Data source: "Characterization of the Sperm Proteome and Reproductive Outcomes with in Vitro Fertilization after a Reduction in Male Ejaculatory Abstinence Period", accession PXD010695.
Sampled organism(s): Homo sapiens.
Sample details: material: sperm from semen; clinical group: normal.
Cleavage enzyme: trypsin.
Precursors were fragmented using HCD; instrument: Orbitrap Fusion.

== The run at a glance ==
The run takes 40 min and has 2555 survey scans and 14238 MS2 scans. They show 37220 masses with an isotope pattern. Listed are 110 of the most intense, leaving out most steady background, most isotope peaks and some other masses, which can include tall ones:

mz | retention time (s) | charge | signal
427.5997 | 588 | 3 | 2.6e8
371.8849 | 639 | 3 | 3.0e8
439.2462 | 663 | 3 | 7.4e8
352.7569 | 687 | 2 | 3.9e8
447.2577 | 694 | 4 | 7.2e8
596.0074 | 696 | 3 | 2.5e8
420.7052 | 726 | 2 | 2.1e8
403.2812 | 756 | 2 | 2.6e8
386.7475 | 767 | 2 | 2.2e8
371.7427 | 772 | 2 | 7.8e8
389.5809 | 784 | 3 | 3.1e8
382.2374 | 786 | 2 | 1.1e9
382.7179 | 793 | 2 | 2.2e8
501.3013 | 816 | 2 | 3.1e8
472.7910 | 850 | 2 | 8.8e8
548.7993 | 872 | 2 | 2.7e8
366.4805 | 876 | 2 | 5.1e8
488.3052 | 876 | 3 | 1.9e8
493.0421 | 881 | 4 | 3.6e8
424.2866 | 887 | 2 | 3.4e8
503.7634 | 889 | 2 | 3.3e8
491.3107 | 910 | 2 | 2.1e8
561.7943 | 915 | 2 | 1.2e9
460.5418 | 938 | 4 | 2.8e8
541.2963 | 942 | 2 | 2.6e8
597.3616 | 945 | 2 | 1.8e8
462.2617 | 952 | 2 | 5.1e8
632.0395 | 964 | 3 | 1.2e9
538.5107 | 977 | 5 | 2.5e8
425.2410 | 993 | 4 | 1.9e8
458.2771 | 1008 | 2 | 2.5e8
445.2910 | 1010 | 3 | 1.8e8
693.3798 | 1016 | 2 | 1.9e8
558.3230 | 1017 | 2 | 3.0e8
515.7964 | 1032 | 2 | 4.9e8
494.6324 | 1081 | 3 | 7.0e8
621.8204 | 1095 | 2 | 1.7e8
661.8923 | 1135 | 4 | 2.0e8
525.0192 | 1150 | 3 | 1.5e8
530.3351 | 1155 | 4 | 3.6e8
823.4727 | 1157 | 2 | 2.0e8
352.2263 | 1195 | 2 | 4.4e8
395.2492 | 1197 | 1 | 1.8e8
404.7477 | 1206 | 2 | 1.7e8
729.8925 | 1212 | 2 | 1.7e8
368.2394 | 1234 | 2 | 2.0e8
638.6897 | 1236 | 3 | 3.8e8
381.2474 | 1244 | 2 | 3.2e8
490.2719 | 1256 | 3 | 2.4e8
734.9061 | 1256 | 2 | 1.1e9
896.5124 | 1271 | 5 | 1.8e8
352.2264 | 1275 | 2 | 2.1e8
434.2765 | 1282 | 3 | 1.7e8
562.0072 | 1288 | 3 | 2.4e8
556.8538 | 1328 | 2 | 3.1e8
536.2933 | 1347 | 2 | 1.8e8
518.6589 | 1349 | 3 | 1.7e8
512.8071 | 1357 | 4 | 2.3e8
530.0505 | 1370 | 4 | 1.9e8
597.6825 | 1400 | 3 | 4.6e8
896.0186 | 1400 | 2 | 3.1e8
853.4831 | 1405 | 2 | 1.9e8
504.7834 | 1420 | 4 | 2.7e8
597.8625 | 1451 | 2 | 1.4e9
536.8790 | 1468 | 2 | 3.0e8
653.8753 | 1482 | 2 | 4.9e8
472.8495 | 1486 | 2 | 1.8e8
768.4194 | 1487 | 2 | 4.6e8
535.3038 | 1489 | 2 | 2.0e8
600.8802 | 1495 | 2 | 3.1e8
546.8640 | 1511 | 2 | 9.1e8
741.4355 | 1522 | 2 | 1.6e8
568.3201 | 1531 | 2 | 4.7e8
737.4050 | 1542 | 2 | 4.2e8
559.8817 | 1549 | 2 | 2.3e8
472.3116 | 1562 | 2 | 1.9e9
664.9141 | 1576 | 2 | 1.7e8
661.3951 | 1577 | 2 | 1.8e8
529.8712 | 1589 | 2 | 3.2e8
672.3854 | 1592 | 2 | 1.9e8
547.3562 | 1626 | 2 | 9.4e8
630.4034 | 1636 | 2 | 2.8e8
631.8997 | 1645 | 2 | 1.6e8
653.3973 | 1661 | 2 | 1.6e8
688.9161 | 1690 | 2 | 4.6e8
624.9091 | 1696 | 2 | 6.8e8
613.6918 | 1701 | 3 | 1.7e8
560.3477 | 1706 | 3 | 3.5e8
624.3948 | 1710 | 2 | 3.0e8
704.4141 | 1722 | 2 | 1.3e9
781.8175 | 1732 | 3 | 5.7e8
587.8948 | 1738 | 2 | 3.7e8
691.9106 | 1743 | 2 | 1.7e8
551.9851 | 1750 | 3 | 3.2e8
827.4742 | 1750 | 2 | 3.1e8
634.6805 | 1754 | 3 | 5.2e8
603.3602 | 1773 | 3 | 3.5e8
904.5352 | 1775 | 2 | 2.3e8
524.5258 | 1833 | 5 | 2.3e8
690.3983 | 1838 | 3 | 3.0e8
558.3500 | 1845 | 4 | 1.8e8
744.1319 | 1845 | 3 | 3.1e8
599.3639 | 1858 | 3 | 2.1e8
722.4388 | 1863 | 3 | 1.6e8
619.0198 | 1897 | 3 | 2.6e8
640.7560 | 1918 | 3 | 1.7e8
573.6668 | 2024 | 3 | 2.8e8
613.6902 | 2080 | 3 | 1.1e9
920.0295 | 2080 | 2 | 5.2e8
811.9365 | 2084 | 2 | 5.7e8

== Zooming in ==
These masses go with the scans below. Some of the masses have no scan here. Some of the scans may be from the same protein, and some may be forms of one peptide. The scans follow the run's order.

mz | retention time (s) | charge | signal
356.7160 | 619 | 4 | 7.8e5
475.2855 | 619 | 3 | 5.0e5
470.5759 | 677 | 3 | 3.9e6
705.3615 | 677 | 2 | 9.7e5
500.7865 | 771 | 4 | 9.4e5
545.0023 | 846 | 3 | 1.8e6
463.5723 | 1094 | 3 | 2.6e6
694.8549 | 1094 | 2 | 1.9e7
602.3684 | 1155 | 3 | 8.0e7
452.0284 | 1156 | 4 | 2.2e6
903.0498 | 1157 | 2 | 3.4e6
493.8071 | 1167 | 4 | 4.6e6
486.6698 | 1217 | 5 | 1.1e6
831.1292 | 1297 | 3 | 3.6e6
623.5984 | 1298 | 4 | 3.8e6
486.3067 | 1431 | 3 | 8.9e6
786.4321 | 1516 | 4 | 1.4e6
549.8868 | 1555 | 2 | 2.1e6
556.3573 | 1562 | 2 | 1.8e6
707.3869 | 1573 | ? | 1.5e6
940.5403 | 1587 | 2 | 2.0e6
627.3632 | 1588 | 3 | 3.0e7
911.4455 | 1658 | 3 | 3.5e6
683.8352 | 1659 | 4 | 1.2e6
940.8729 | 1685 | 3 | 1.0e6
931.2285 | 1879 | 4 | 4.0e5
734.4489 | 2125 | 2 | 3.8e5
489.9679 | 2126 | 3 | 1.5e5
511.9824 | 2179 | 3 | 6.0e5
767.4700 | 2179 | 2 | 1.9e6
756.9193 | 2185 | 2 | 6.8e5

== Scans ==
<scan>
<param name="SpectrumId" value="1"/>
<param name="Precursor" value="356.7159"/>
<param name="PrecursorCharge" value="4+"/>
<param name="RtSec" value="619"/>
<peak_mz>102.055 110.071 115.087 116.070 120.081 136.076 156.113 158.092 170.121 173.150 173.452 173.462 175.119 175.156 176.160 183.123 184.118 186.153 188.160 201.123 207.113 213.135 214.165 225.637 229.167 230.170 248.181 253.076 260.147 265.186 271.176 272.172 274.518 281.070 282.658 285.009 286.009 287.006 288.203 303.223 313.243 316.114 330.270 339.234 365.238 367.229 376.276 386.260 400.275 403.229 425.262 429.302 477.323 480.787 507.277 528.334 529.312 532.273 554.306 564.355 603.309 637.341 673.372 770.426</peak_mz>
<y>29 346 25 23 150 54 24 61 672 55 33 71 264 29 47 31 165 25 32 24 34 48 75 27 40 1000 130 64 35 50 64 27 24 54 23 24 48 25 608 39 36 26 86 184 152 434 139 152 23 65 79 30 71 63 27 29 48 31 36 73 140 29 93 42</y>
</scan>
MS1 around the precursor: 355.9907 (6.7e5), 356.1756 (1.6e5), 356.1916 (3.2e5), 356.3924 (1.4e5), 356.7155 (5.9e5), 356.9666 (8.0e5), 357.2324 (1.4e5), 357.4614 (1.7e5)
Identified fragments:
175.119: y1
288.203: y2
403.229: y3
532.273: y4
603.309: y5
480.787: y6(2+)
529.312: y7(2+)
367.229: b1
184.118: b1(2+)
274.518: b3(3+)
158.092: y1-17
271.176: y2-17
339.234: a1
316.114: int. AED
673.372: int. K[+229.1629]AED
770.426: int. PK[+229.1629]AED
102.055: imm. E
110.071: imm. H
230.170: tag ion
Top hit: [+229.1629]-HPK[+229.1629]AEDLR
P(correct): 0.99

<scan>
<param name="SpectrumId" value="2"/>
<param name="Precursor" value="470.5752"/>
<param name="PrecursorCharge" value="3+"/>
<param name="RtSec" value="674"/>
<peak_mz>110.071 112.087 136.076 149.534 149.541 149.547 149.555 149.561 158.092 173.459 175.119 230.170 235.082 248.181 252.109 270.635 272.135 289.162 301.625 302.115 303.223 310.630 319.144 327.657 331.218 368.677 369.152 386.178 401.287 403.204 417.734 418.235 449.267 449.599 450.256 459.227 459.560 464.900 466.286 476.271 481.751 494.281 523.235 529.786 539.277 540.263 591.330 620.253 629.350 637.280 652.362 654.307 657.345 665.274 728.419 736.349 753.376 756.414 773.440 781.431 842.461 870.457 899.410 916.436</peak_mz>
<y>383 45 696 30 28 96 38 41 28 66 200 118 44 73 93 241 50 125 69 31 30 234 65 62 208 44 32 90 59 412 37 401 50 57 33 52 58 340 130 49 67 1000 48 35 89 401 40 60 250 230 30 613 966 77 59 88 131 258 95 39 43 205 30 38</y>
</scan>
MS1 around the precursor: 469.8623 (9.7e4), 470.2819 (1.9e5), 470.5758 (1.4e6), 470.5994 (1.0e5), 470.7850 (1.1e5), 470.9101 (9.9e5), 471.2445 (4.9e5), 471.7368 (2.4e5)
Identified fragments:
175.119: y1
289.162: y2
403.204: y3
540.263: y4
270.635: y4(2+)
654.307: y5
327.657: y5(2+)
753.376: y6
916.436: y7
331.218: b1
494.281: b2
657.345: b3
756.414: b4
870.457: b5
158.092: y1-17
272.135: y2-17
386.178: y3-17
523.235: y4-17
637.280: y5-17
319.144: y5-17(2+)
736.349: y6-17
368.677: y6-17(2+)
899.410: y7-17
476.271: b2-18
303.223: a1
466.286: a2
629.350: a3
728.419: a4
842.461: a5
464.900: prec-17(3+)
252.109: int. NH
110.071: imm. H
112.087: imm. R-17
136.076: imm. Y
230.170: tag ion
Top hit: [+229.1629]-TYYVNHNNR
P(correct): 0.99

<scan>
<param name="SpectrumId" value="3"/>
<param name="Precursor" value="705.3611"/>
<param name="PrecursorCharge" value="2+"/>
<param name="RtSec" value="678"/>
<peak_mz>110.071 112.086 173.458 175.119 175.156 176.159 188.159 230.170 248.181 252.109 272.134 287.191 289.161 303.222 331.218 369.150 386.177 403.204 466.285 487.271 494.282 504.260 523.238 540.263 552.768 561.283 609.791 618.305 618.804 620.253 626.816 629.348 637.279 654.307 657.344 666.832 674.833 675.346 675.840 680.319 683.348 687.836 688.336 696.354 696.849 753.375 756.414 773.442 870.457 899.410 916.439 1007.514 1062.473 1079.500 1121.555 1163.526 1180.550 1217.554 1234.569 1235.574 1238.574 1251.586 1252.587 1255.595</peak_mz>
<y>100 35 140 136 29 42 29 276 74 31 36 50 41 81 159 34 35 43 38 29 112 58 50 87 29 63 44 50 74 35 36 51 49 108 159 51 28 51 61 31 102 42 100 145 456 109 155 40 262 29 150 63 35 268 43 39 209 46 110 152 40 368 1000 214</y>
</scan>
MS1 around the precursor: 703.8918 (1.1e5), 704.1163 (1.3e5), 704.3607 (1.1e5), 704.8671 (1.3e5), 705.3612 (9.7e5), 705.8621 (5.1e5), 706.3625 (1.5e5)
Same neutral mass as scan 2, at another charge and at about the same time. The peaks in common include that scan's b5, y1, y2, y3, y4, y5, y6 and y7.
Identified fragments:
175.119: y1
289.161: y2
403.204: y3
540.263: y4
654.307: y5
753.375: y6
916.439: y7
1079.500: y8
331.218: b1
494.282: b2
657.344: b3
756.414: b4
870.457: b5
1007.514: b6
504.260: b6(2+)
1121.555: b7
561.283: b7(2+)
618.305: b8(2+)
272.134: y2-17
386.177: y3-17
523.238: y4-17
637.279: y5-17
899.410: y7-17
1062.473: y8-17
552.768: b7-17(2+)
609.791: b8-17(2+)
303.222: a1
466.285: a2
629.348: a3
696.354: prec-18(2+)
696.849: prec-17(2+)
252.109: int. NH
110.071: imm. H
112.086: imm. R-17
230.170: tag ion
618.804: b8(2+) M+1
Top hit: [+229.1629]-TYYVNHNNR
P(correct): 0.99

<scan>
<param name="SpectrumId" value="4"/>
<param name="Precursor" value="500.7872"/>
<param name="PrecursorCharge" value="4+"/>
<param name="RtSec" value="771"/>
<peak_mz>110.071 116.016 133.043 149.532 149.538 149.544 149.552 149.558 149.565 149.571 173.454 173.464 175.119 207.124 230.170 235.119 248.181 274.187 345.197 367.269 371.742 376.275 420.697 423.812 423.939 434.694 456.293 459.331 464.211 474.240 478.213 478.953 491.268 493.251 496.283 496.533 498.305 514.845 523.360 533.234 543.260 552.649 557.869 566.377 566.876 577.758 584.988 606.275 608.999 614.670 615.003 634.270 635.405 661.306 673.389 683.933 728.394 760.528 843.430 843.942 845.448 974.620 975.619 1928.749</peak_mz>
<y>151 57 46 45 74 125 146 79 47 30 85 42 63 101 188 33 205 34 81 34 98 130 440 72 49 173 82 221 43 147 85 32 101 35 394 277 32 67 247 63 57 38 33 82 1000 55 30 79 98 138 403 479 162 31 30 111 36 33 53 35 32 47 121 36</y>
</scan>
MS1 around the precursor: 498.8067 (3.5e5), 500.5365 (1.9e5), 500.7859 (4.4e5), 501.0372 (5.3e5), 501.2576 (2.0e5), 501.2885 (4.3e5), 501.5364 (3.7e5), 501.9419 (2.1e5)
Identified fragments:
376.275: y1
367.269: y2(2+)
423.812: y3(2+)
459.331: y4(2+)
523.360: y5(2+)
566.876: y6(2+)
635.405: y7(2+)
423.939: y7(3+)
683.933: y8(2+)
456.293: y8(3+)
552.649: y10(3+)
345.197: b1
474.240: b2
634.270: b3
434.694: b5(2+)
478.213: b6(2+)
577.758: b8(2+)
514.845: y5-17(2+)
557.869: y6-18(2+)
533.234: b7-18(2+)
606.275: a3
496.283: prec-18(4+)
496.533: prec-17(4+)
207.124: int. PH-28
235.119: int. PH
110.071: imm. H
133.043: imm. C(cam)
230.170: tag ion
Top hit: [+229.1629]-DEC[+57.0215]PHSQALK[+229.1629]K[+229.1629]
P(correct): 0.99

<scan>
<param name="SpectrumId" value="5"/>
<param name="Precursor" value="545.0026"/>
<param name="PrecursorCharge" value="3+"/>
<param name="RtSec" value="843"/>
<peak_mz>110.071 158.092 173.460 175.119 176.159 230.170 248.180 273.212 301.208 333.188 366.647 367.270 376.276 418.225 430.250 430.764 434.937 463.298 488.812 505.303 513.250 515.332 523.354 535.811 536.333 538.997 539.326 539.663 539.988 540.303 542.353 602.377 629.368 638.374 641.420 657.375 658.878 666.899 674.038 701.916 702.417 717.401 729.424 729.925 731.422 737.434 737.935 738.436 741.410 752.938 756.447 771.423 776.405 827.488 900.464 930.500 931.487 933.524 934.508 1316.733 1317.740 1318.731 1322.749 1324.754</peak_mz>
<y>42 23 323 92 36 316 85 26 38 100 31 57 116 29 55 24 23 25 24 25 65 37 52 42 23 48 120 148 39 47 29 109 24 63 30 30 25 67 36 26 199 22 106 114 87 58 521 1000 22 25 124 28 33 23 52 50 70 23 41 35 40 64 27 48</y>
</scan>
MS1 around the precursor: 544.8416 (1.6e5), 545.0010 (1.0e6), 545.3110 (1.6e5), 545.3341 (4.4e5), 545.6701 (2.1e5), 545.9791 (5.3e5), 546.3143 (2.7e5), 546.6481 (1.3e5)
Identified fragments:
376.276: y1
367.270: y2(2+)
488.812: y4(2+)
602.377: y6(2+)
666.899: y7(2+)
301.208: b1
430.250: b2
657.375: b4
771.423: b5
900.464: b6
629.368: b7(2+)
273.212: a1
538.997: prec-18(3+)
539.326: prec-17(3+)
230.170: tag ion
539.663: prec-17(3+) M+1
Top hit: [+229.1629]-AELNNEK[+229.1629]K[+229.1629]
P(correct): 0.99

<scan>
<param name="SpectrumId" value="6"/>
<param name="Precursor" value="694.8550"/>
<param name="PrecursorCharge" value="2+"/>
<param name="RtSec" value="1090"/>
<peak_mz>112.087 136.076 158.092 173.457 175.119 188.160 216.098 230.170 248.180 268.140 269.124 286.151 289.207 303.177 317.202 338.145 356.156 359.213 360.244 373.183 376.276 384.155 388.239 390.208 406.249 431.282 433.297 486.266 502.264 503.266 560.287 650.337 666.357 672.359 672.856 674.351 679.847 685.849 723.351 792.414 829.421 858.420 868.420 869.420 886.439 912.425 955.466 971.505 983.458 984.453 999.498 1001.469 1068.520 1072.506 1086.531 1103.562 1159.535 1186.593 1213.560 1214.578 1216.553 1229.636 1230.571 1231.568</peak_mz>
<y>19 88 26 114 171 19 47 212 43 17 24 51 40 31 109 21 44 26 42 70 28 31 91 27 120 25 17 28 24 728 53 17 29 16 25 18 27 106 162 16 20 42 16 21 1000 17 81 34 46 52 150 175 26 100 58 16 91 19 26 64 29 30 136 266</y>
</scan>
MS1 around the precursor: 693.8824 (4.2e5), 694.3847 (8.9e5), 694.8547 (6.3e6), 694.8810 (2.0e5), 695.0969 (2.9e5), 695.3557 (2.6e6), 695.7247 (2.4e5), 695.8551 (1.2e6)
Identified fragments:
175.119: y1
303.177: y2
390.208: y3
666.357: y5
829.421: y6
886.439: y7
1001.469: y8
1072.506: y9
317.202: b1
388.239: b2
503.266: b3
560.287: b4
723.351: b5
999.498: b7
1086.531: b8
1214.578: b9
158.092: y1-17
286.151: y2-17
373.183: y3-17
486.266: y4-17
869.420: y7-17
983.458: y8-18
1068.520: b8-18
289.207: a1
360.244: a2
971.505: a7
1186.593: a9
685.849: prec-18(2+)
216.098: int. SQ
384.155: int. GYY
112.087: imm. R-17
136.076: imm. Y
230.170: tag ion
984.453: y8-18 M+1
Top hit: [+229.1629]-SAN[+0.9840]GYYLSQR
P(correct): 0.99

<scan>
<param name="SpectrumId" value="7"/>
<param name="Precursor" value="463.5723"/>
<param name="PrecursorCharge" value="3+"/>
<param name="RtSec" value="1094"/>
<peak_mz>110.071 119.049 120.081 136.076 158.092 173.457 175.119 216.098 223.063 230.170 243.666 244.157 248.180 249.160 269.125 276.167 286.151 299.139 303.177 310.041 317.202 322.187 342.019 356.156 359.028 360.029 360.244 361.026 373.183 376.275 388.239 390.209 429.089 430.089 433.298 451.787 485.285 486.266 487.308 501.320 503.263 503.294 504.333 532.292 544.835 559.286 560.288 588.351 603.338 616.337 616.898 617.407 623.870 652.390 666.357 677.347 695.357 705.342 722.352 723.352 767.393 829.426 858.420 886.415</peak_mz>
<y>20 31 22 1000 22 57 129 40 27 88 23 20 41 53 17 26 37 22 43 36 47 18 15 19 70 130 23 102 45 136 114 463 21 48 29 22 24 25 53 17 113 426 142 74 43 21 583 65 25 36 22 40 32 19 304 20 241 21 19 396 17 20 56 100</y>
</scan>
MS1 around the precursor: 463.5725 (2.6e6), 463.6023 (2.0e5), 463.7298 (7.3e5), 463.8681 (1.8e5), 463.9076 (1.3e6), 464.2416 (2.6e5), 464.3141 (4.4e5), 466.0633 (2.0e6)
Same neutral mass as scan 6, in a different charge state and at about the same time. Shared peaks include that scan's b3, b4, b5, y1, y2, y3, y5 and y6.
Identified fragments:
175.119: y1
303.177: y2
390.209: y3
503.294: y4
666.357: y5
829.426: y6
317.202: b1
388.239: b2
503.263: b3
560.288: b4
723.352: b5
886.415: b6
158.092: y1-17
286.151: y2-17
373.183: y3-17
485.285: y4-18
486.266: y4-17
705.342: b5-18
360.244: a2
532.292: a4
695.357: a5
858.420: a6
216.098: int. SQ
136.076: imm. Y
230.170: tag ion
Top hit: [+229.1629]-SAN[+0.9840]GYYLSQR
P(correct): 0.99

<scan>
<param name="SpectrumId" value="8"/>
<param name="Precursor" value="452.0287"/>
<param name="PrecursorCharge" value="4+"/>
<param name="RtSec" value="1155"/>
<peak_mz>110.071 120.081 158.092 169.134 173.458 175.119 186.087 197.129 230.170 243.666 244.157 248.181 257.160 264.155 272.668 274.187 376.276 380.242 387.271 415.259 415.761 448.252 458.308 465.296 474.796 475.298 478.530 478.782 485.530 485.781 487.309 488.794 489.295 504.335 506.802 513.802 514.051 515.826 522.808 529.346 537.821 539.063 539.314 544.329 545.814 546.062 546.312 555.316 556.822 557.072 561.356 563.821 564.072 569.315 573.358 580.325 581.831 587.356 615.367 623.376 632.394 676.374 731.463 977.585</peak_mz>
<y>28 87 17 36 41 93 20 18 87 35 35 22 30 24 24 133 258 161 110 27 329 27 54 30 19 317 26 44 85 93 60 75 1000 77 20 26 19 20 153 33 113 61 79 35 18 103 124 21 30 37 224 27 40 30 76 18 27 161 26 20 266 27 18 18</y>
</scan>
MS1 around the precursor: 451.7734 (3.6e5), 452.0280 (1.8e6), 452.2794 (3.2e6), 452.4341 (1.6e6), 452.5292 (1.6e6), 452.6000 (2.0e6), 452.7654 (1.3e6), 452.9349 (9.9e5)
Identified fragments:
376.276: y1
504.335: y2
561.356: y3
632.394: y4
731.463: y5
380.242: b3(2+)
415.761: b4(2+)
977.585: b5
489.295: b5(2+)
537.821: b6(2+)
587.356: b7(2+)
487.309: y2-17
244.157: y2-17(2+)
544.329: y3-17
272.668: y3-17(2+)
615.367: y4-17
158.092: int. GQ-28
169.134: int. PV-28
186.087: int. GQ
197.129: int. PV
120.081: imm. F
230.170: tag ion
Top hit: [+229.1629]-GK[+229.1629]DAFPVAGQK[+229.1629]
P(correct): 0.99

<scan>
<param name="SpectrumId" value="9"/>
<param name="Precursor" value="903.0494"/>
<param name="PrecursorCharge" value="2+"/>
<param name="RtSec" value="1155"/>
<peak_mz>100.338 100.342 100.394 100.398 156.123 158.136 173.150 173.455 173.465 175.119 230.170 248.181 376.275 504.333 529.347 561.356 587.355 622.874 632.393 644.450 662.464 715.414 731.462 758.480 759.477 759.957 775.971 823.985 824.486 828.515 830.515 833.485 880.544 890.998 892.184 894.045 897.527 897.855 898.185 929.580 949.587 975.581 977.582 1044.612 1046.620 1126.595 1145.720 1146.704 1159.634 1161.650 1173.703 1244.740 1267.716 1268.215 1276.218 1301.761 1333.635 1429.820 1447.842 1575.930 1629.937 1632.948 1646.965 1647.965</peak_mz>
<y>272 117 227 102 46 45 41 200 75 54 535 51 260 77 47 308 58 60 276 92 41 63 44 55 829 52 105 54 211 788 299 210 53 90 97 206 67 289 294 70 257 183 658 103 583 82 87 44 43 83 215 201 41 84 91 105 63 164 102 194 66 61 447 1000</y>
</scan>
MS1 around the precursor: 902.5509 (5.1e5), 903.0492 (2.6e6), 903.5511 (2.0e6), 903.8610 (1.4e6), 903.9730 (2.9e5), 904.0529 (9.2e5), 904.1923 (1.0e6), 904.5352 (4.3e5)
Same neutral mass as scan 8, in a different charge state and at about the same time. Recurring here: scan 8's b5, b7(2+), y1, y2, y3, y4 and y5.
Identified fragments:
376.275: y1
504.333: y2
561.356: y3
632.393: y4
731.462: y5
828.515: y6
975.581: y7
1046.620: y8
1161.650: y9
759.957: y10(2+)
644.450: b2
759.477: b3
830.515: b4
977.582: b5
1173.703: b7
587.355: b7(2+)
1244.740: b8
622.874: b8(2+)
1301.761: b9
1429.820: b10
715.414: b10(2+)
949.587: a5
894.045: prec-18(2+)
230.170: tag ion
Top hit: [+229.1629]-GK[+229.1629]DAFPVAGQK[+229.1629]
P(correct): 0.99

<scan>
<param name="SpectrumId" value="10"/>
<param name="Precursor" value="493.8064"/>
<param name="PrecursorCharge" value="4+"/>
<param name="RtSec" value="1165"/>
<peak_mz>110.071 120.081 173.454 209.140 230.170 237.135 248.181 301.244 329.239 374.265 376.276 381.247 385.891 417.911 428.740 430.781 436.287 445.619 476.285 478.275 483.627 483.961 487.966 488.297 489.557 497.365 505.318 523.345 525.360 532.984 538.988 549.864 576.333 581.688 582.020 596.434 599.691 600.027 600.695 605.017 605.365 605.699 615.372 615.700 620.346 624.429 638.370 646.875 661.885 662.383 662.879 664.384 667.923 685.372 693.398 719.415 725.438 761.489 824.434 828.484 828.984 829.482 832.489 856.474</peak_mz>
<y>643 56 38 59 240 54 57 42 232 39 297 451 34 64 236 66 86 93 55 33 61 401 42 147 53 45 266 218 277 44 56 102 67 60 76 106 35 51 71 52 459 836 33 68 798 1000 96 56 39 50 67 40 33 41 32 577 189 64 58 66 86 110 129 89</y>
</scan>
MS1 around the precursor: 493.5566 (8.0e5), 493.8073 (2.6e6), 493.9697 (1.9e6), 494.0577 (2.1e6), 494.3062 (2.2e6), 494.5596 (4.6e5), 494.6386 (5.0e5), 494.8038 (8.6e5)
Identified fragments:
376.276: y1
523.345: y2
638.370: y3
824.434: y5
693.398: y8(2+)
667.923: b6(2+)
445.619: b6(3+)
725.438: b7(2+)
483.961: b7(3+)
532.984: b8(3+)
120.081: imm. F
230.170: tag ion
Top hit: [+229.1629]-K[+229.1629]K[+229.1629]GFGEDFK[+229.1629]
P(correct): 0.95

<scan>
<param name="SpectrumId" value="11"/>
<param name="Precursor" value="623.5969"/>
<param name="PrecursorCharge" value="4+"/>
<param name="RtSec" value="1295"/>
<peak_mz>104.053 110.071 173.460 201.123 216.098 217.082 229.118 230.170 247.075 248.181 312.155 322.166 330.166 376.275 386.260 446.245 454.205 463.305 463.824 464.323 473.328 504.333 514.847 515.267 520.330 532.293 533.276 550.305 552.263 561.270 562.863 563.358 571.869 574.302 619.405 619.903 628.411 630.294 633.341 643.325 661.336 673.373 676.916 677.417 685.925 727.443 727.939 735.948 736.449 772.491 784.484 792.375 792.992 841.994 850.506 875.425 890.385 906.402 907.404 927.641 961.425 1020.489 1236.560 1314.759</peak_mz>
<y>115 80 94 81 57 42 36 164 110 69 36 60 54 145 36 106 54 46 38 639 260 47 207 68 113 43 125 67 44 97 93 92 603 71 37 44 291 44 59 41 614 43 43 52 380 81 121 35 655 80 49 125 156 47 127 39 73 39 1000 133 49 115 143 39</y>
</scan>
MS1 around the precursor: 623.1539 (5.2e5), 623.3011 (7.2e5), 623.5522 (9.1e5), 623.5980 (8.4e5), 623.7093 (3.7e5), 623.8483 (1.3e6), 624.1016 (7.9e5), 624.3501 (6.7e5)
Identified fragments:
376.275: y1
473.328: y2
927.641: y4
464.323: y4(2+)
514.847: y5(2+)
571.869: y6(2+)
628.411: y7(2+)
685.925: y8(2+)
736.449: y9(2+)
792.992: y10(2+)
850.506: y11(2+)
446.245: b2
533.276: b3
661.336: b4
792.375: b5
907.404: b6
1020.489: b7
1236.560: b9
562.863: y6-18(2+)
563.358: y6-17(2+)
619.405: y7-18(2+)
619.903: y7-17(2+)
676.916: y8-18(2+)
677.417: y8-17(2+)
727.443: y9-18(2+)
727.939: y9-17(2+)
784.484: y10-17(2+)
841.994: y11-17(2+)
515.267: b3-18
643.325: b4-18
890.385: b6-17
633.341: a4
201.123: int. DI-28
216.098: int. SQ
217.082: int. ES
229.118: int. DI
247.075: int. MD
312.155: int. DIT-18
330.166: int. DIT
104.053: imm. M
230.170: tag ion
Top hit: [+229.1629]-SESQMDITDINTPK[+229.1629]PK[+229.1629]
P(correct): 0.99

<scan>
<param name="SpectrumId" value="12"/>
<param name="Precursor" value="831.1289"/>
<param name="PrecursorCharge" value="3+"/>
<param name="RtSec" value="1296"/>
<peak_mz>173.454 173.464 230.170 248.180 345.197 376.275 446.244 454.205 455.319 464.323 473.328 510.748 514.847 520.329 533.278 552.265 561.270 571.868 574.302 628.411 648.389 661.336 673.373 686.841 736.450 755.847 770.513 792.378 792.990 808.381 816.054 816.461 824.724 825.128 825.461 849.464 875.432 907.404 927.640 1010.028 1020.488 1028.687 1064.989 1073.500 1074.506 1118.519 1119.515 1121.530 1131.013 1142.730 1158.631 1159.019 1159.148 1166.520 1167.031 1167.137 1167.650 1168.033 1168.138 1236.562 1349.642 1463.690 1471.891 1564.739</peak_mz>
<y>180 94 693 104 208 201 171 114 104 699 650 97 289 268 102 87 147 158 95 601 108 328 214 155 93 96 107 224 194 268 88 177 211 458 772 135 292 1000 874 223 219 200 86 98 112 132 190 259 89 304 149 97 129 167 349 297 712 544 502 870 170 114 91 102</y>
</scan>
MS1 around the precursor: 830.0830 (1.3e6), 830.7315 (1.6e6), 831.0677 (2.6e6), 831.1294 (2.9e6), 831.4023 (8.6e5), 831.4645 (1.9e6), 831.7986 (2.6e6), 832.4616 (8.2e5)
Same neutral mass as scan 11, at another charge and at about the same time. The peaks in common include scan 11's y2, y4, y4(2+), y5(2+), y6(2+), y7(2+), y9(2+) and y10(2+).
Identified fragments:
376.275: y1
473.328: y2
927.640: y4
464.323: y4(2+)
1028.687: y5
514.847: y5(2+)
1142.730: y6
571.868: y6(2+)
628.411: y7(2+)
1471.891: y9
736.450: y9(2+)
792.990: y10(2+)
446.244: b2
533.278: b3
661.336: b4
792.378: b5
907.404: b6
1020.488: b7
1121.530: b8
1236.562: b9
1349.642: b10
1463.690: b11
1564.739: b12
1010.028: b14(2+)
455.319: y2-18
825.128: prec-18(3+)
230.170: tag ion
825.461: prec-18(3+) M+1
Top hit: [+229.1629]-SESQMDITDINTPK[+229.1629]PK[+229.1629]
P(correct): 0.99

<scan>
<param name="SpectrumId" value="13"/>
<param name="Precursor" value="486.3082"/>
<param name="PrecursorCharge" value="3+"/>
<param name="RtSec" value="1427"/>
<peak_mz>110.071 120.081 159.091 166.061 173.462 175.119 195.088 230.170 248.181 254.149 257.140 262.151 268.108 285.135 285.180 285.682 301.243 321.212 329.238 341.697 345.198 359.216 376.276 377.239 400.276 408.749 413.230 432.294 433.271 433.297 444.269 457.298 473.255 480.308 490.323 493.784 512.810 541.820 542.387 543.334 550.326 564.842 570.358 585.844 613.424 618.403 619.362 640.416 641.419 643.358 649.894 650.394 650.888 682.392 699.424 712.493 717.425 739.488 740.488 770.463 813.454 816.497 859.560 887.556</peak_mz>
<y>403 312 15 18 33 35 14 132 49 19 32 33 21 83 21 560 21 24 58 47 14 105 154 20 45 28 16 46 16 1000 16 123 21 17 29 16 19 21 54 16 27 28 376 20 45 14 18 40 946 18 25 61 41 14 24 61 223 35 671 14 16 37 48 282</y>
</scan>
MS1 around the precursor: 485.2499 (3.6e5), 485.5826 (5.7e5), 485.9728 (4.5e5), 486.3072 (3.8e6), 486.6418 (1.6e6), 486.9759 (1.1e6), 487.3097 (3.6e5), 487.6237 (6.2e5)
Identified fragments:
376.276: y1
433.297: y2
570.358: y3
285.682: y3(2+)
717.425: y4
359.216: y4(2+)
816.497: y5
408.749: y5(2+)
444.269: y6(2+)
564.842: y9(2+)
329.238: b1
400.276: b2
457.298: b3
641.419: b5
740.488: b6
887.556: b7
512.810: b8(2+)
301.243: a1
613.424: a5
712.493: a6
859.560: a7
195.088: int. HG
257.140: int. FH-28
285.135: int. FH
110.071: imm. H
120.081: imm. F
230.170: tag ion
Top hit: [+229.1629]-VAGLAVFHGK[+229.1629]
P(correct): 0.99

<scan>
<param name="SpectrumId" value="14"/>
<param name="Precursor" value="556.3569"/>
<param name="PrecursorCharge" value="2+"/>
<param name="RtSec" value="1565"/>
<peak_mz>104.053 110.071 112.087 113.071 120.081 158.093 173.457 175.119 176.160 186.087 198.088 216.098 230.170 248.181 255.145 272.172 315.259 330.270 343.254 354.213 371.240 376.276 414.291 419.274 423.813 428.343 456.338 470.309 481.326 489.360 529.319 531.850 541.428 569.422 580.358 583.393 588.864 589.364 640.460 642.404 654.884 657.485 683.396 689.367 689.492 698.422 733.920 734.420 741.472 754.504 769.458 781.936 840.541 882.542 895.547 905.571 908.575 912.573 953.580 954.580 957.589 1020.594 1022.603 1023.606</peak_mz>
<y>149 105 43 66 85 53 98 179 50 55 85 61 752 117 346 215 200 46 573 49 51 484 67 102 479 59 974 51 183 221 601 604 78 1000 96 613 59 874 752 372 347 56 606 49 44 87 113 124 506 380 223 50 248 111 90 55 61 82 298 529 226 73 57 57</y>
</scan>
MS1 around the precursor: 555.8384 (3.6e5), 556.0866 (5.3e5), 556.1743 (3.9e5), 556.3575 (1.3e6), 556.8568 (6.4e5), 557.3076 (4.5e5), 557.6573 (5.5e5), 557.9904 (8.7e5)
Identified fragments:
175.119: y1
272.172: y2
371.240: y3
470.309: y4
583.393: y5
698.422: y6
769.458: y7
343.254: b1
414.291: b2
529.319: b3
642.404: b4
741.472: b5
840.541: b6
158.093: y1-17
255.145: y2-17
354.213: y3-17
315.259: a1
112.087: imm. R-17
230.170: tag ion
Top hit: [+229.1629]-LADIVVPR
P(correct): 0.99

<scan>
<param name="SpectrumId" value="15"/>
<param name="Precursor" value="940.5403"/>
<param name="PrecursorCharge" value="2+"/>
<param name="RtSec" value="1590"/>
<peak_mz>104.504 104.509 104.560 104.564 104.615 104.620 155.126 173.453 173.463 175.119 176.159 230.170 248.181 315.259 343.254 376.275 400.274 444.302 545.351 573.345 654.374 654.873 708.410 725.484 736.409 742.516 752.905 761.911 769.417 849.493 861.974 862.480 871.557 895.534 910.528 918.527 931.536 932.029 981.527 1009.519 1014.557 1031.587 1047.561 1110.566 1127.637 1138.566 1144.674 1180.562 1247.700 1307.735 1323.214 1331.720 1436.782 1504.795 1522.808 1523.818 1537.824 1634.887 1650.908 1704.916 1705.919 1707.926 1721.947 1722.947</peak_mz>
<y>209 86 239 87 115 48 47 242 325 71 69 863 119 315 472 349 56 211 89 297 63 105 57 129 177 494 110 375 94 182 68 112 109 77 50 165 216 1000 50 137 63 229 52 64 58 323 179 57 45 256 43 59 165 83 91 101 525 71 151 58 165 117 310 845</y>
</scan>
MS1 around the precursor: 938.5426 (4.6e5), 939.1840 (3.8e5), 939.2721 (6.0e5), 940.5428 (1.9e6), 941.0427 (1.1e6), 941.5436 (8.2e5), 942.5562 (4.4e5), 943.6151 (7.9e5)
Identified fragments:
376.275: y1
742.516: y4
871.557: y5
1031.587: y6
1144.674: y7
1307.735: y8
654.374: y8(2+)
1436.782: y9
1537.824: y10
769.417: y10(2+)
343.254: b1
444.302: b2
573.345: b3
736.409: b4
849.493: b5
1009.519: b6
1138.566: b7
1504.795: b10
752.905: b10(2+)
725.484: y4-17
1014.557: y6-17
1127.637: y7-17
315.259: a1
545.351: a3
708.410: a4
981.527: a6
1110.566: a7
931.536: prec-18(2+)
932.029: prec-17(2+)
230.170: tag ion
Top hit: [+229.1629]-ITEYLC[+57.0215]EPLRK[+229.1629]
P(correct): 0.99

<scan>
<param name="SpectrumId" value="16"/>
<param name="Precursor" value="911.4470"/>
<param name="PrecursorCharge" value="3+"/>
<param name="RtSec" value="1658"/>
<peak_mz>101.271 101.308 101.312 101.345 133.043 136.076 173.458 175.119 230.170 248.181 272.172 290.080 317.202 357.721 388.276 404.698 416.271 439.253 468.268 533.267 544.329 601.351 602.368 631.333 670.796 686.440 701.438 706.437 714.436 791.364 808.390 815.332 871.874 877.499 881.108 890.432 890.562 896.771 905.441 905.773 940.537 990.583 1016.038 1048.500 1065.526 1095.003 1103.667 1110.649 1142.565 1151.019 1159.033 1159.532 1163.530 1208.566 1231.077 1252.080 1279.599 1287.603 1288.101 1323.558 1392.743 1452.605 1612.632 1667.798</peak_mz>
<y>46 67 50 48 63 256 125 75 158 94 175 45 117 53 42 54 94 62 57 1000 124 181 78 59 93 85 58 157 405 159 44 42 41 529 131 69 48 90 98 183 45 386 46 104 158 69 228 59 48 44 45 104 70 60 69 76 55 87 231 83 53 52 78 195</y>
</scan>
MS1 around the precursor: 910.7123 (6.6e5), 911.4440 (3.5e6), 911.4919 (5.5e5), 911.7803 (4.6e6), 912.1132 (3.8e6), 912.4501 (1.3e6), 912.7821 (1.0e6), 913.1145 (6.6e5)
Identified fragments:
175.119: y1
272.172: y2
808.390: y6
404.698: y6(2+)
1065.526: y9
533.267: y9(2+)
670.796: y11(2+)
815.332: y13(2+)
871.874: y14(2+)
1095.003: y18(2+)
1159.033: y19(2+)
1208.566: y20(2+)
317.202: b1
416.271: b2
544.329: b3
601.351: b4
714.436: b5
877.499: b6
990.583: b7
1103.667: b8
1392.743: b10
1667.798: b12
1231.077: b19(2+)
1279.599: b20(2+)
468.268: y4-17
631.333: y5-17
791.364: y6-17
890.432: y7-17
1048.500: y9-17
1163.530: y10-17
1323.558: y11-17
1452.605: y12-17
1612.632: y13-17
388.276: a2
686.440: a5
905.441: prec-18(3+)
905.773: prec-17(3+)
290.080: int. C[+57.0215]E
133.043: imm. C(cam)
136.076: imm. Y
230.170: tag ion
1159.532: y19(2+) M+1
Top hit: [+229.1629]-SVQGLYLLC[+57.0215]EC[+57.0215]DGTVC[+57.0215]YGRPR
P(correct): 0.99

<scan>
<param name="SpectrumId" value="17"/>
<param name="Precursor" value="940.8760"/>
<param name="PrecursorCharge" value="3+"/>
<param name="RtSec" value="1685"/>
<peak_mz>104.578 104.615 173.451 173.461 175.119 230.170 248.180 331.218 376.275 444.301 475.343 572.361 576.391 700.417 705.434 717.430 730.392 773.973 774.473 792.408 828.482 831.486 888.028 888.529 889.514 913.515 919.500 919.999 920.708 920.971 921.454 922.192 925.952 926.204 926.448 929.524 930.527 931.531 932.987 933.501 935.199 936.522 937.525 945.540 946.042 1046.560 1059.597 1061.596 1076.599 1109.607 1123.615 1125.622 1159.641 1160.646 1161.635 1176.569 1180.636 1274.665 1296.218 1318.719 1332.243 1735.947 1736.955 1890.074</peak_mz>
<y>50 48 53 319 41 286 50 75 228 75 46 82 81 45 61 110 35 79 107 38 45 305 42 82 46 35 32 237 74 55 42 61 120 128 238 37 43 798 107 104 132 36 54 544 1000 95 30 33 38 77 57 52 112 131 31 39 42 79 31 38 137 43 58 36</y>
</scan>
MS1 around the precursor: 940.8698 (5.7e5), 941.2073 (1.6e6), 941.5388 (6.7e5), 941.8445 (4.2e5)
Identified fragments:
376.275: y1
475.343: y2
576.391: y3
705.434: y4
931.531: y6
1046.560: y7
1159.641: y8
1274.665: y9
331.218: b1
444.301: b2
572.361: b3
700.417: b4
828.482: b5
929.524: b6
1076.599: b7
717.430: b8(2+)
773.973: b9(2+)
831.486: b10(2+)
888.028: b11(2+)
1890.074: b12
945.540: b12(2+)
913.515: y6-18
1180.636: y16-17(2+)
935.199: prec-17(3+)
230.170: tag ion
774.473: b9(2+) M+1
888.529: b11(2+) M+1
930.527: b6 M+1
946.042: b12(2+) M+1
1160.646: y8 M+1
Top hit: [+229.1629]-TLQQQTFK[+229.1629]IDIDPEETVK[+229.1629]
P(correct): 0.99

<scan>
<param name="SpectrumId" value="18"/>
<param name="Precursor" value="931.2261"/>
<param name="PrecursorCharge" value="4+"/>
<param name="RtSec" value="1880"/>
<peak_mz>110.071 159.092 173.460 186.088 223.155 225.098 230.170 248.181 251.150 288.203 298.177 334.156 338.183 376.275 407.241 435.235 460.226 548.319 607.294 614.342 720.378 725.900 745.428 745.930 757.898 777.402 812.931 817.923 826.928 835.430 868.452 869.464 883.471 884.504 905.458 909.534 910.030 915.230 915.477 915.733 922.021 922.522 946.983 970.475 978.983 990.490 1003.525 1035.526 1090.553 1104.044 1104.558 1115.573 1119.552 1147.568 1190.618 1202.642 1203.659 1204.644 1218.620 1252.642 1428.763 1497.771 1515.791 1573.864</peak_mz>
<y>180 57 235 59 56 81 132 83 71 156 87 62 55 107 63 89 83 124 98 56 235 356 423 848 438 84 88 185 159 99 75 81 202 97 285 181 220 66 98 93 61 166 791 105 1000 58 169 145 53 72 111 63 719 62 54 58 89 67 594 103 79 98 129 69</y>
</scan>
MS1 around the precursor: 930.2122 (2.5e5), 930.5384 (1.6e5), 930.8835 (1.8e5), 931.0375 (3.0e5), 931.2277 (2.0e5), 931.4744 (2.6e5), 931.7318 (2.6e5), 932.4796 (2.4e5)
Identified fragments:
376.275: y1
884.504: y5
757.898: y10(2+)
978.983: y14(2+)
1035.526: y15(2+)
1147.568: y17(2+)
1252.642: y19(2+)
835.430: y19(3+)
868.452: y20(3+)
460.226: b2
607.294: b3
720.378: b4
777.402: b5
905.458: b6
1119.552: b8
1218.620: b9
1428.763: b11
1515.791: b12
826.928: b13(2+)
883.471: b14(2+)
1104.558: b18(2+)
725.900: y10-64(2+)
946.983: y14-64(2+)
970.475: y14-17(2+)
1003.525: y15-64(2+)
1115.573: y17-64(2+)
1497.771: b12-18
817.923: b13-18(2+)
915.230: prec-64(4+)
186.088: int. GQ
223.155: int. HL-28
225.098: int. SH
251.150: int. HL
298.177: int. PLS
338.183: int. LSH
435.235: int. PLSH
548.319: int. PLSHL
110.071: imm. H
230.170: tag ion
915.477: prec-64(4+) M+1
915.733: prec-64(4+) M+2
Top hit: [+229.1629]-DDFLGQVDVPLSHLPTEDPTM[+15.9949]ERPYTFK[+229.1629]
P(correct): 0.99

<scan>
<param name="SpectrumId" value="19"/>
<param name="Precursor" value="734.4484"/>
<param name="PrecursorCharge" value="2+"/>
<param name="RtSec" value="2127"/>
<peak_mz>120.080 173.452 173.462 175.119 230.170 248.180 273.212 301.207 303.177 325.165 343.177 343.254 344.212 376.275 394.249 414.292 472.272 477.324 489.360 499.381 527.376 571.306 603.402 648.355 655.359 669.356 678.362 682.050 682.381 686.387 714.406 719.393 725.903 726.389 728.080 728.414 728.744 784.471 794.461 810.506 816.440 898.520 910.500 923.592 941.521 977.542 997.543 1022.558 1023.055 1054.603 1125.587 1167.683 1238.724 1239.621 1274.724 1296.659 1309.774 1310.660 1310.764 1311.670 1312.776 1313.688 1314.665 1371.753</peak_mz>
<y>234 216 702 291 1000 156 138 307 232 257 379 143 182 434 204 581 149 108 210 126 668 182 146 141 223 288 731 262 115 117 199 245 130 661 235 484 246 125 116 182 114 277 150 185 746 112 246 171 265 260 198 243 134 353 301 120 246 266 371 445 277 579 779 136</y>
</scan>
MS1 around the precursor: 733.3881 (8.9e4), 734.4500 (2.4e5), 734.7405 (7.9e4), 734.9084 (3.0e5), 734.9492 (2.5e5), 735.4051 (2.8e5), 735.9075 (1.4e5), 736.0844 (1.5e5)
Identified fragments:
175.119: y1
303.177: y2
941.521: y7
1054.603: y8
1167.683: y9
301.207: b1
414.292: b2
527.376: b3
810.506: b5
923.592: b6
273.212: a1
499.381: a3
230.170: tag ion
Top hit: [+229.1629]-ALLPWLLEQR
P(correct): 0.99

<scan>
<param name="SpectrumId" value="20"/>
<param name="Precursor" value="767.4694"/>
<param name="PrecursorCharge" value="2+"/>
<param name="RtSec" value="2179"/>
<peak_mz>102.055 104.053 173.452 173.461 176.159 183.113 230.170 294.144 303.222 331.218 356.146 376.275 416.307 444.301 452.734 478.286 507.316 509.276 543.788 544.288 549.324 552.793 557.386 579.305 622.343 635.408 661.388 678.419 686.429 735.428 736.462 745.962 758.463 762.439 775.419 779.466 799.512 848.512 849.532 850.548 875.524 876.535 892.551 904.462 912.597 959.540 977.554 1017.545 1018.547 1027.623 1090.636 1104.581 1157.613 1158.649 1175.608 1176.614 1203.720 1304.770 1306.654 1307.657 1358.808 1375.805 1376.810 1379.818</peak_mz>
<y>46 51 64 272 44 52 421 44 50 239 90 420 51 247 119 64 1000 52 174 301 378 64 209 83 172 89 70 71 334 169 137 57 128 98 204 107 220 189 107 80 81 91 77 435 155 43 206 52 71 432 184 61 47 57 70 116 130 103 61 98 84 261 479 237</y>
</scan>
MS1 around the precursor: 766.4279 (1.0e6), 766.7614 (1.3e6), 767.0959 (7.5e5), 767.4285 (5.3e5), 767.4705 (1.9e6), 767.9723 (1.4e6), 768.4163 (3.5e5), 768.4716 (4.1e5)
Identified fragments:
376.275: y1
507.316: y2
622.343: y3
735.428: y4
848.512: y5
977.554: y6
1090.636: y7
1203.720: y8
331.218: b1
444.301: b2
557.386: b3
686.429: b4
799.512: b5
912.597: b6
1027.623: b7
959.540: y6-18
303.222: a1
416.307: a2
758.463: prec-18(2+)
102.055: imm. E
104.053: imm. M
230.170: tag ion
Top hit: [+229.1629]-TLLELLDMK[+229.1629]
P(correct): 0.99

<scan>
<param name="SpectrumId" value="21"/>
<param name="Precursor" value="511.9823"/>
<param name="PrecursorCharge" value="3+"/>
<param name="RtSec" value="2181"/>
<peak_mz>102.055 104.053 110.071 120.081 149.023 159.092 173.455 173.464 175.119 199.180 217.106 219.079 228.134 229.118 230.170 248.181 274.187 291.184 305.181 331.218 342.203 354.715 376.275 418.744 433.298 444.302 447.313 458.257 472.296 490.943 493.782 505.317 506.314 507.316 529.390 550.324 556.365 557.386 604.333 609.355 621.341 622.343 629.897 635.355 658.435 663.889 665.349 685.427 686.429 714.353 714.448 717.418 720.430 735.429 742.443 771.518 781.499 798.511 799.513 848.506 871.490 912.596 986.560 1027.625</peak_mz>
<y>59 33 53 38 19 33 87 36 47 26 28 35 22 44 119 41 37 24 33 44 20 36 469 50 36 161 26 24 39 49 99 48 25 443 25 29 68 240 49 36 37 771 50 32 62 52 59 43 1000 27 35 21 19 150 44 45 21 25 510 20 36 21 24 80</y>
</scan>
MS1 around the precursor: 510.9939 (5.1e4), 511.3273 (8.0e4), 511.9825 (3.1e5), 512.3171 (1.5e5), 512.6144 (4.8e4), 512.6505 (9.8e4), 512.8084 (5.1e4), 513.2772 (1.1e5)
Same neutral mass as scan 20, at another charge and at about the same time. The peaks in common include that scan's b5, b6, b7, y1, y2, y3, y4 and y5.
Identified fragments:
376.275: y1
507.316: y2
622.343: y3
735.429: y4
848.506: y5
331.218: b1
444.302: b2
557.386: b3
686.429: b4
799.513: b5
912.596: b6
1027.625: b7
604.333: y3-18
717.418: y4-18
781.499: b5-18
529.390: a3
658.435: a4
771.518: a5
229.118: int. LD
342.203: int. LLD
102.055: imm. E
104.053: imm. M
230.170: tag ion
Top hit: [+229.1629]-TLLELLDMK[+229.1629]
P(correct): 0.99

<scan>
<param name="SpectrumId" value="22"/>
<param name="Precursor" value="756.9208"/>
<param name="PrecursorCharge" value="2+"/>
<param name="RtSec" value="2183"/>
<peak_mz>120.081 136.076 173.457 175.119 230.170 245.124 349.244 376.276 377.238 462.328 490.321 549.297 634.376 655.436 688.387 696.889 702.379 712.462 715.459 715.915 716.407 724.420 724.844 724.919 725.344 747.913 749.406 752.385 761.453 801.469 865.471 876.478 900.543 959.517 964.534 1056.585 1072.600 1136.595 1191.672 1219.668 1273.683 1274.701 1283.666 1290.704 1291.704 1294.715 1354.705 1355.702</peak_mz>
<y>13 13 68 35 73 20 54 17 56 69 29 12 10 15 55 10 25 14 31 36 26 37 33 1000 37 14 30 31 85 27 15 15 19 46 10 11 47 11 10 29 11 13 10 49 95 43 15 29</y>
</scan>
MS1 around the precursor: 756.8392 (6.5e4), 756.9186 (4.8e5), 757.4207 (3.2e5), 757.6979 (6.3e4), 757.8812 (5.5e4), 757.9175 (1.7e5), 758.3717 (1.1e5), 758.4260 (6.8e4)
Identified fragments:
175.119: y1
549.297: y5
761.453: y7
876.478: y8
1136.595: y10
377.238: b1
490.321: b2
752.385: b4
865.471: b5
964.534: b6
245.124: y2-17
959.517: y9-64
1072.600: y10-64
688.387: b4-64
801.469: b5-64
900.543: b6-64
349.244: a1
462.328: a2
724.919: prec-64(2+)
747.913: prec-18(2+)
120.081: imm. F
230.170: tag ion
Top hit: [+229.1629]-FIM[+15.9949]DLVSSLSR
P(correct): 0.99

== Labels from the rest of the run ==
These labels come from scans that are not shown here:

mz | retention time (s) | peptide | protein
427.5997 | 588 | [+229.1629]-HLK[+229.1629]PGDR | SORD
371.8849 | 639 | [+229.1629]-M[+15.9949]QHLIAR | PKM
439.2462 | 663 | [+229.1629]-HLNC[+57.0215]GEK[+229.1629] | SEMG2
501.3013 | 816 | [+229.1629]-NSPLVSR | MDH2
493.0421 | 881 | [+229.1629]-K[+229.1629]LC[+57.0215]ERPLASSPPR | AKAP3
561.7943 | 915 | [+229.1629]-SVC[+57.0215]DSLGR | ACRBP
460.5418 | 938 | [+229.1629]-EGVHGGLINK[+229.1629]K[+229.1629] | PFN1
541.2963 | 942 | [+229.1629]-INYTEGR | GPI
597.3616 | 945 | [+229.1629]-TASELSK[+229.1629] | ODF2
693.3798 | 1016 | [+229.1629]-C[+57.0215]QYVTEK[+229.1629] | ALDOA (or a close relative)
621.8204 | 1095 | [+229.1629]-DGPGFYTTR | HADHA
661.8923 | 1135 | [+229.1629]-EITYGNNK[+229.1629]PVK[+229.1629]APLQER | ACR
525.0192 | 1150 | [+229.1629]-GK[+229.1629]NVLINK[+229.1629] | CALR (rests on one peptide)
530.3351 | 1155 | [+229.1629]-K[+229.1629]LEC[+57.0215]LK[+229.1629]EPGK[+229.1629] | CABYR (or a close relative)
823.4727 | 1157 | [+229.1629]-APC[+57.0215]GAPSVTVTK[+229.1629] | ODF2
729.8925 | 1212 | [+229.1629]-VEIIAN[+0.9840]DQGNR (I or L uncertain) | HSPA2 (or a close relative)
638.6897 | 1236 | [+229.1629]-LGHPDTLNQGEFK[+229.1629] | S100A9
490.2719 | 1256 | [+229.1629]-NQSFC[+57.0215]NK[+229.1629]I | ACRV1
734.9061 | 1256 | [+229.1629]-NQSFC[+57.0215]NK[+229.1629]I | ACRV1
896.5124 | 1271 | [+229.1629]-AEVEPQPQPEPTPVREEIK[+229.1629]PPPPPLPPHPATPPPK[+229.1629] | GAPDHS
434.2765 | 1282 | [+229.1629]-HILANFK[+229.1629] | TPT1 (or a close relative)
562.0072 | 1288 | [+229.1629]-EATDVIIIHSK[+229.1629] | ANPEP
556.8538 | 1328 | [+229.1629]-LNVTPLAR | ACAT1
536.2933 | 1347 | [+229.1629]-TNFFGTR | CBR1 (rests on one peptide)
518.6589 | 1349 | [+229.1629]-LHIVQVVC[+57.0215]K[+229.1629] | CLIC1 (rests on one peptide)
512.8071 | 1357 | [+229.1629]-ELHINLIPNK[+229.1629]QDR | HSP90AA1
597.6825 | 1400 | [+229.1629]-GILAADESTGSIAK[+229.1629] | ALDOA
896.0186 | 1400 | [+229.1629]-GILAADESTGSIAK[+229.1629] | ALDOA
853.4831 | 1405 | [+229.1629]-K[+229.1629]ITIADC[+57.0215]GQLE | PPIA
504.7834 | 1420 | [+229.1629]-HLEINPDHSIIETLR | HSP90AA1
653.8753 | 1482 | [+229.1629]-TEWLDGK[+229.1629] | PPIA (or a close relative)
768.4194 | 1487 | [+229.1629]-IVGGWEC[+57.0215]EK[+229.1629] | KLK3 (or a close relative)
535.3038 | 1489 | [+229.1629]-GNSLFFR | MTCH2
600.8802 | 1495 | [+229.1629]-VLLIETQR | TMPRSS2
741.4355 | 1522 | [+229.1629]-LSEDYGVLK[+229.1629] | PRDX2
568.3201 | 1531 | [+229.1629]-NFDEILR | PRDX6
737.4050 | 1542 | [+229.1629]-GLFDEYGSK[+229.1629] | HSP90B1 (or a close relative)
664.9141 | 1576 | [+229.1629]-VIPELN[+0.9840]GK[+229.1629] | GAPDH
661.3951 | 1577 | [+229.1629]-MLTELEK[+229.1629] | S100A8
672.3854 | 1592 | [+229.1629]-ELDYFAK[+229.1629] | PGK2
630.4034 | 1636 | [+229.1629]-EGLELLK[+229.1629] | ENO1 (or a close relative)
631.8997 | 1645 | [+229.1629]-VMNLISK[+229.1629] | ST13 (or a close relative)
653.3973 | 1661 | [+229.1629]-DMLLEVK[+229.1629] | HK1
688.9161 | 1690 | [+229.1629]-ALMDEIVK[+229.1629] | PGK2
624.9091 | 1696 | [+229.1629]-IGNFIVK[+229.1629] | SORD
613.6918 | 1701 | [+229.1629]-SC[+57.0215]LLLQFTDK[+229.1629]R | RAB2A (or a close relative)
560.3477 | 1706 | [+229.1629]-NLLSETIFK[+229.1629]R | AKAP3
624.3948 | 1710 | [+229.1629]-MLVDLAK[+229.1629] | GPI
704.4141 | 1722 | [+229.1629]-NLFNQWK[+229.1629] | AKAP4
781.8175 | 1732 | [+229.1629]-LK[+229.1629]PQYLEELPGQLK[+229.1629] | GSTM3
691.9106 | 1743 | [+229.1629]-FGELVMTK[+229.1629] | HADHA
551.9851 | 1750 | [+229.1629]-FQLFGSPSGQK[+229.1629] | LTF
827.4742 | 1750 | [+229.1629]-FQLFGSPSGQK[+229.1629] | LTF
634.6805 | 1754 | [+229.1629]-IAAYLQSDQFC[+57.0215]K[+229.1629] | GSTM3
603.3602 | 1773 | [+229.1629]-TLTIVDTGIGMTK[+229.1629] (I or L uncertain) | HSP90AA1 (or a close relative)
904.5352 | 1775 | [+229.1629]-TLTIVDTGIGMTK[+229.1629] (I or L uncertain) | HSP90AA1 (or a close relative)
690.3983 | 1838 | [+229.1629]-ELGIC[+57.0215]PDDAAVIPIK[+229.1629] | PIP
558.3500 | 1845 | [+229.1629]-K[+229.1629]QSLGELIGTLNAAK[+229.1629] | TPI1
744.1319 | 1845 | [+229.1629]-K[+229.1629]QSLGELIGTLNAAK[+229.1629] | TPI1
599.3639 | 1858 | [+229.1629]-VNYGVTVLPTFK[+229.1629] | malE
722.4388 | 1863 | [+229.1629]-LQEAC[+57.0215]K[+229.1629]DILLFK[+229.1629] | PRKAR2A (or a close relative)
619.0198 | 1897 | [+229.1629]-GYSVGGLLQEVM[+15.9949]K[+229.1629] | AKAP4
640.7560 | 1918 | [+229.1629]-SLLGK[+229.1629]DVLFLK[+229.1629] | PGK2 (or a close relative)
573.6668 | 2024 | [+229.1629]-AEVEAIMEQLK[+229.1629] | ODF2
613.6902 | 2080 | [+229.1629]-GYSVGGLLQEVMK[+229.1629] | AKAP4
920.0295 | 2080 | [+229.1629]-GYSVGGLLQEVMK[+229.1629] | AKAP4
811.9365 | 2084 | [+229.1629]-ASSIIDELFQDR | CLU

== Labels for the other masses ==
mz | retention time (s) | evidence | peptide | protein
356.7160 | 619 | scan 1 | [+229.1629]-HPK[+229.1629]AEDLR | FSCN3
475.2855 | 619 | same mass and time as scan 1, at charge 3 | [+229.1629]-HPK[+229.1629]AEDLR | FSCN3
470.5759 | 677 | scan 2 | [+229.1629]-TYYVNHNNR | NEDD4L
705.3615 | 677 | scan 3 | [+229.1629]-TYYVNHNNR | NEDD4L
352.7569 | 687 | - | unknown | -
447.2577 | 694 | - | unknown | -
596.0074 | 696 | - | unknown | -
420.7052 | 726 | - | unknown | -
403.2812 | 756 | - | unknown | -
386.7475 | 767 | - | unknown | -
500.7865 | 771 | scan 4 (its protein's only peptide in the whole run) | [+229.1629]-DEC[+57.0215]PHSQALK[+229.1629]K[+229.1629] | AGR2 (rests on one peptide)
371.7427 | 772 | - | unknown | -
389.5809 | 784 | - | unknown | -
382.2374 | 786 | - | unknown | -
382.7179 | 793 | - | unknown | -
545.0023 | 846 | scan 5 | [+229.1629]-AELNNEK[+229.1629]K[+229.1629] | AP2B1
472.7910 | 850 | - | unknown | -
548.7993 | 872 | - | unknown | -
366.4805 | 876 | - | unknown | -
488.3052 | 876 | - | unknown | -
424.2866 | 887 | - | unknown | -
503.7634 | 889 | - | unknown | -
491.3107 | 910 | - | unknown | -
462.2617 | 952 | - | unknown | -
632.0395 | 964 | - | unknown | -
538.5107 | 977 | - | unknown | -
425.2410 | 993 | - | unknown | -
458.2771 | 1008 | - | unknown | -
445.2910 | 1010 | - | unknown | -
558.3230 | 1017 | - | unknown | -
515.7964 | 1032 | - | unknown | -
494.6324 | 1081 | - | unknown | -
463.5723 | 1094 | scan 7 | [+229.1629]-SAN[+0.9840]GYYLSQR | FSCN3
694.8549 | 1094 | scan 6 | [+229.1629]-SAN[+0.9840]GYYLSQR | FSCN3
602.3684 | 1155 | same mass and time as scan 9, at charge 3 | [+229.1629]-GK[+229.1629]DAFPVAGQK[+229.1629] | RAD23B
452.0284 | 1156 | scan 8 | [+229.1629]-GK[+229.1629]DAFPVAGQK[+229.1629] | RAD23B
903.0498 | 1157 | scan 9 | [+229.1629]-GK[+229.1629]DAFPVAGQK[+229.1629] | RAD23B
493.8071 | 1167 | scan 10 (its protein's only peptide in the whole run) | [+229.1629]-K[+229.1629]K[+229.1629]GFGEDFK[+229.1629] | HEXA (rests on one peptide)
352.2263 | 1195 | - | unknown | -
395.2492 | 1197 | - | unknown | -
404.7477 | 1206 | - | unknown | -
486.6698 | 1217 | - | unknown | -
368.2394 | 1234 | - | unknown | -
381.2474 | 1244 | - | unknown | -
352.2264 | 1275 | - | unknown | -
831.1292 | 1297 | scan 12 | [+229.1629]-SESQMDITDINTPK[+229.1629]PK[+229.1629] | MME
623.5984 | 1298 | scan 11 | [+229.1629]-SESQMDITDINTPK[+229.1629]PK[+229.1629] | MME
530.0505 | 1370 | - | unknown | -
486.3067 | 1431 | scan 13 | [+229.1629]-VAGLAVFHGK[+229.1629] | NEDD4L
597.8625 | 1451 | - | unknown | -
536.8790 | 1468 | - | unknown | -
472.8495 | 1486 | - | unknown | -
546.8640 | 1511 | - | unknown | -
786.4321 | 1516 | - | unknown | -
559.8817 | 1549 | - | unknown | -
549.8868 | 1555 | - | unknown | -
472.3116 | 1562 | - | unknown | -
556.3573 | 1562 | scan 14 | [+229.1629]-LADIVVPR | UCKL1
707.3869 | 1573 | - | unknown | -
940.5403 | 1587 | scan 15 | [+229.1629]-ITEYLC[+57.0215]EPLRK[+229.1629] | AP2B1 (or a close relative)
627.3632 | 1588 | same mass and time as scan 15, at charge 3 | [+229.1629]-ITEYLC[+57.0215]EPLRK[+229.1629] | AP2B1 (or a close relative)
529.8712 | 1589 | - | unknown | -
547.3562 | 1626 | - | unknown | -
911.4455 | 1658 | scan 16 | [+229.1629]-SVQGLYLLC[+57.0215]EC[+57.0215]DGTVC[+57.0215]YGRPR | FSCN3
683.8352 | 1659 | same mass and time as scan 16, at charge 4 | [+229.1629]-SVQGLYLLC[+57.0215]EC[+57.0215]DGTVC[+57.0215]YGRPR | FSCN3
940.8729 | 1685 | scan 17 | [+229.1629]-TLQQQTFK[+229.1629]IDIDPEETVK[+229.1629] | RAD23B
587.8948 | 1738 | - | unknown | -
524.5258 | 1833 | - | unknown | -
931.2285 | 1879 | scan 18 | [+229.1629]-DDFLGQVDVPLSHLPTEDPTM[+15.9949]ERPYTFK[+229.1629] | NEDD4L
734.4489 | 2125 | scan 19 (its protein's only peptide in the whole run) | [+229.1629]-ALLPWLLEQR | TRMT2A (rests on one peptide)
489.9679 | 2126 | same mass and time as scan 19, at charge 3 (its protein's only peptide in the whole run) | [+229.1629]-ALLPWLLEQR | TRMT2A (rests on one peptide)
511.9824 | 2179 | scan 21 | [+229.1629]-TLLELLDMK[+229.1629] | UCKL1
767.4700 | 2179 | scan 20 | [+229.1629]-TLLELLDMK[+229.1629] | UCKL1
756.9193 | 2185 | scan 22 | [+229.1629]-FIM[+15.9949]DLVSSLSR | MME

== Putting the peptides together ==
- Scans 1, 6, 7 and 16: 3 peptides of Fascin-3 (FSCN3, Q9NQT6). These scans cover residues 10-17, 68-88 and 312-321 of its 498 residues.
- Scans 2, 3, 13 and 18: 3 peptides of E3 ubiquitin-protein ligase NEDD4-like (NEDD4L, Q96PU5). These scans cover residues 102-129, 209-217 and 716-725 of its 975 residues.
- Scans 5 and 15: 2 peptides of AP-2 complex subunit beta (AP2B1, P63010). These scans cover residues 20-27 and 118-128 of its 937 residues. 1 of the peptides could also come from a close relative.
- Scans 8, 9 and 17: 2 peptides of UV excision repair protein RAD23 homolog B (RAD23B, P54727). These scans cover residues 7-24 and 35-45 of its 409 residues.
- Scans 11, 12 and 22: 2 peptides of Neprilysin (MME, P08473). These scans cover residues 4-19 and 375-385 of its 750 residues.
- Scans 14, 20 and 21: 2 peptides of Uridine-cytidine kinase-like 1 (UCKL1, Q9NWZ5). These scans cover residues 215-223 and 274-281 of its 548 residues.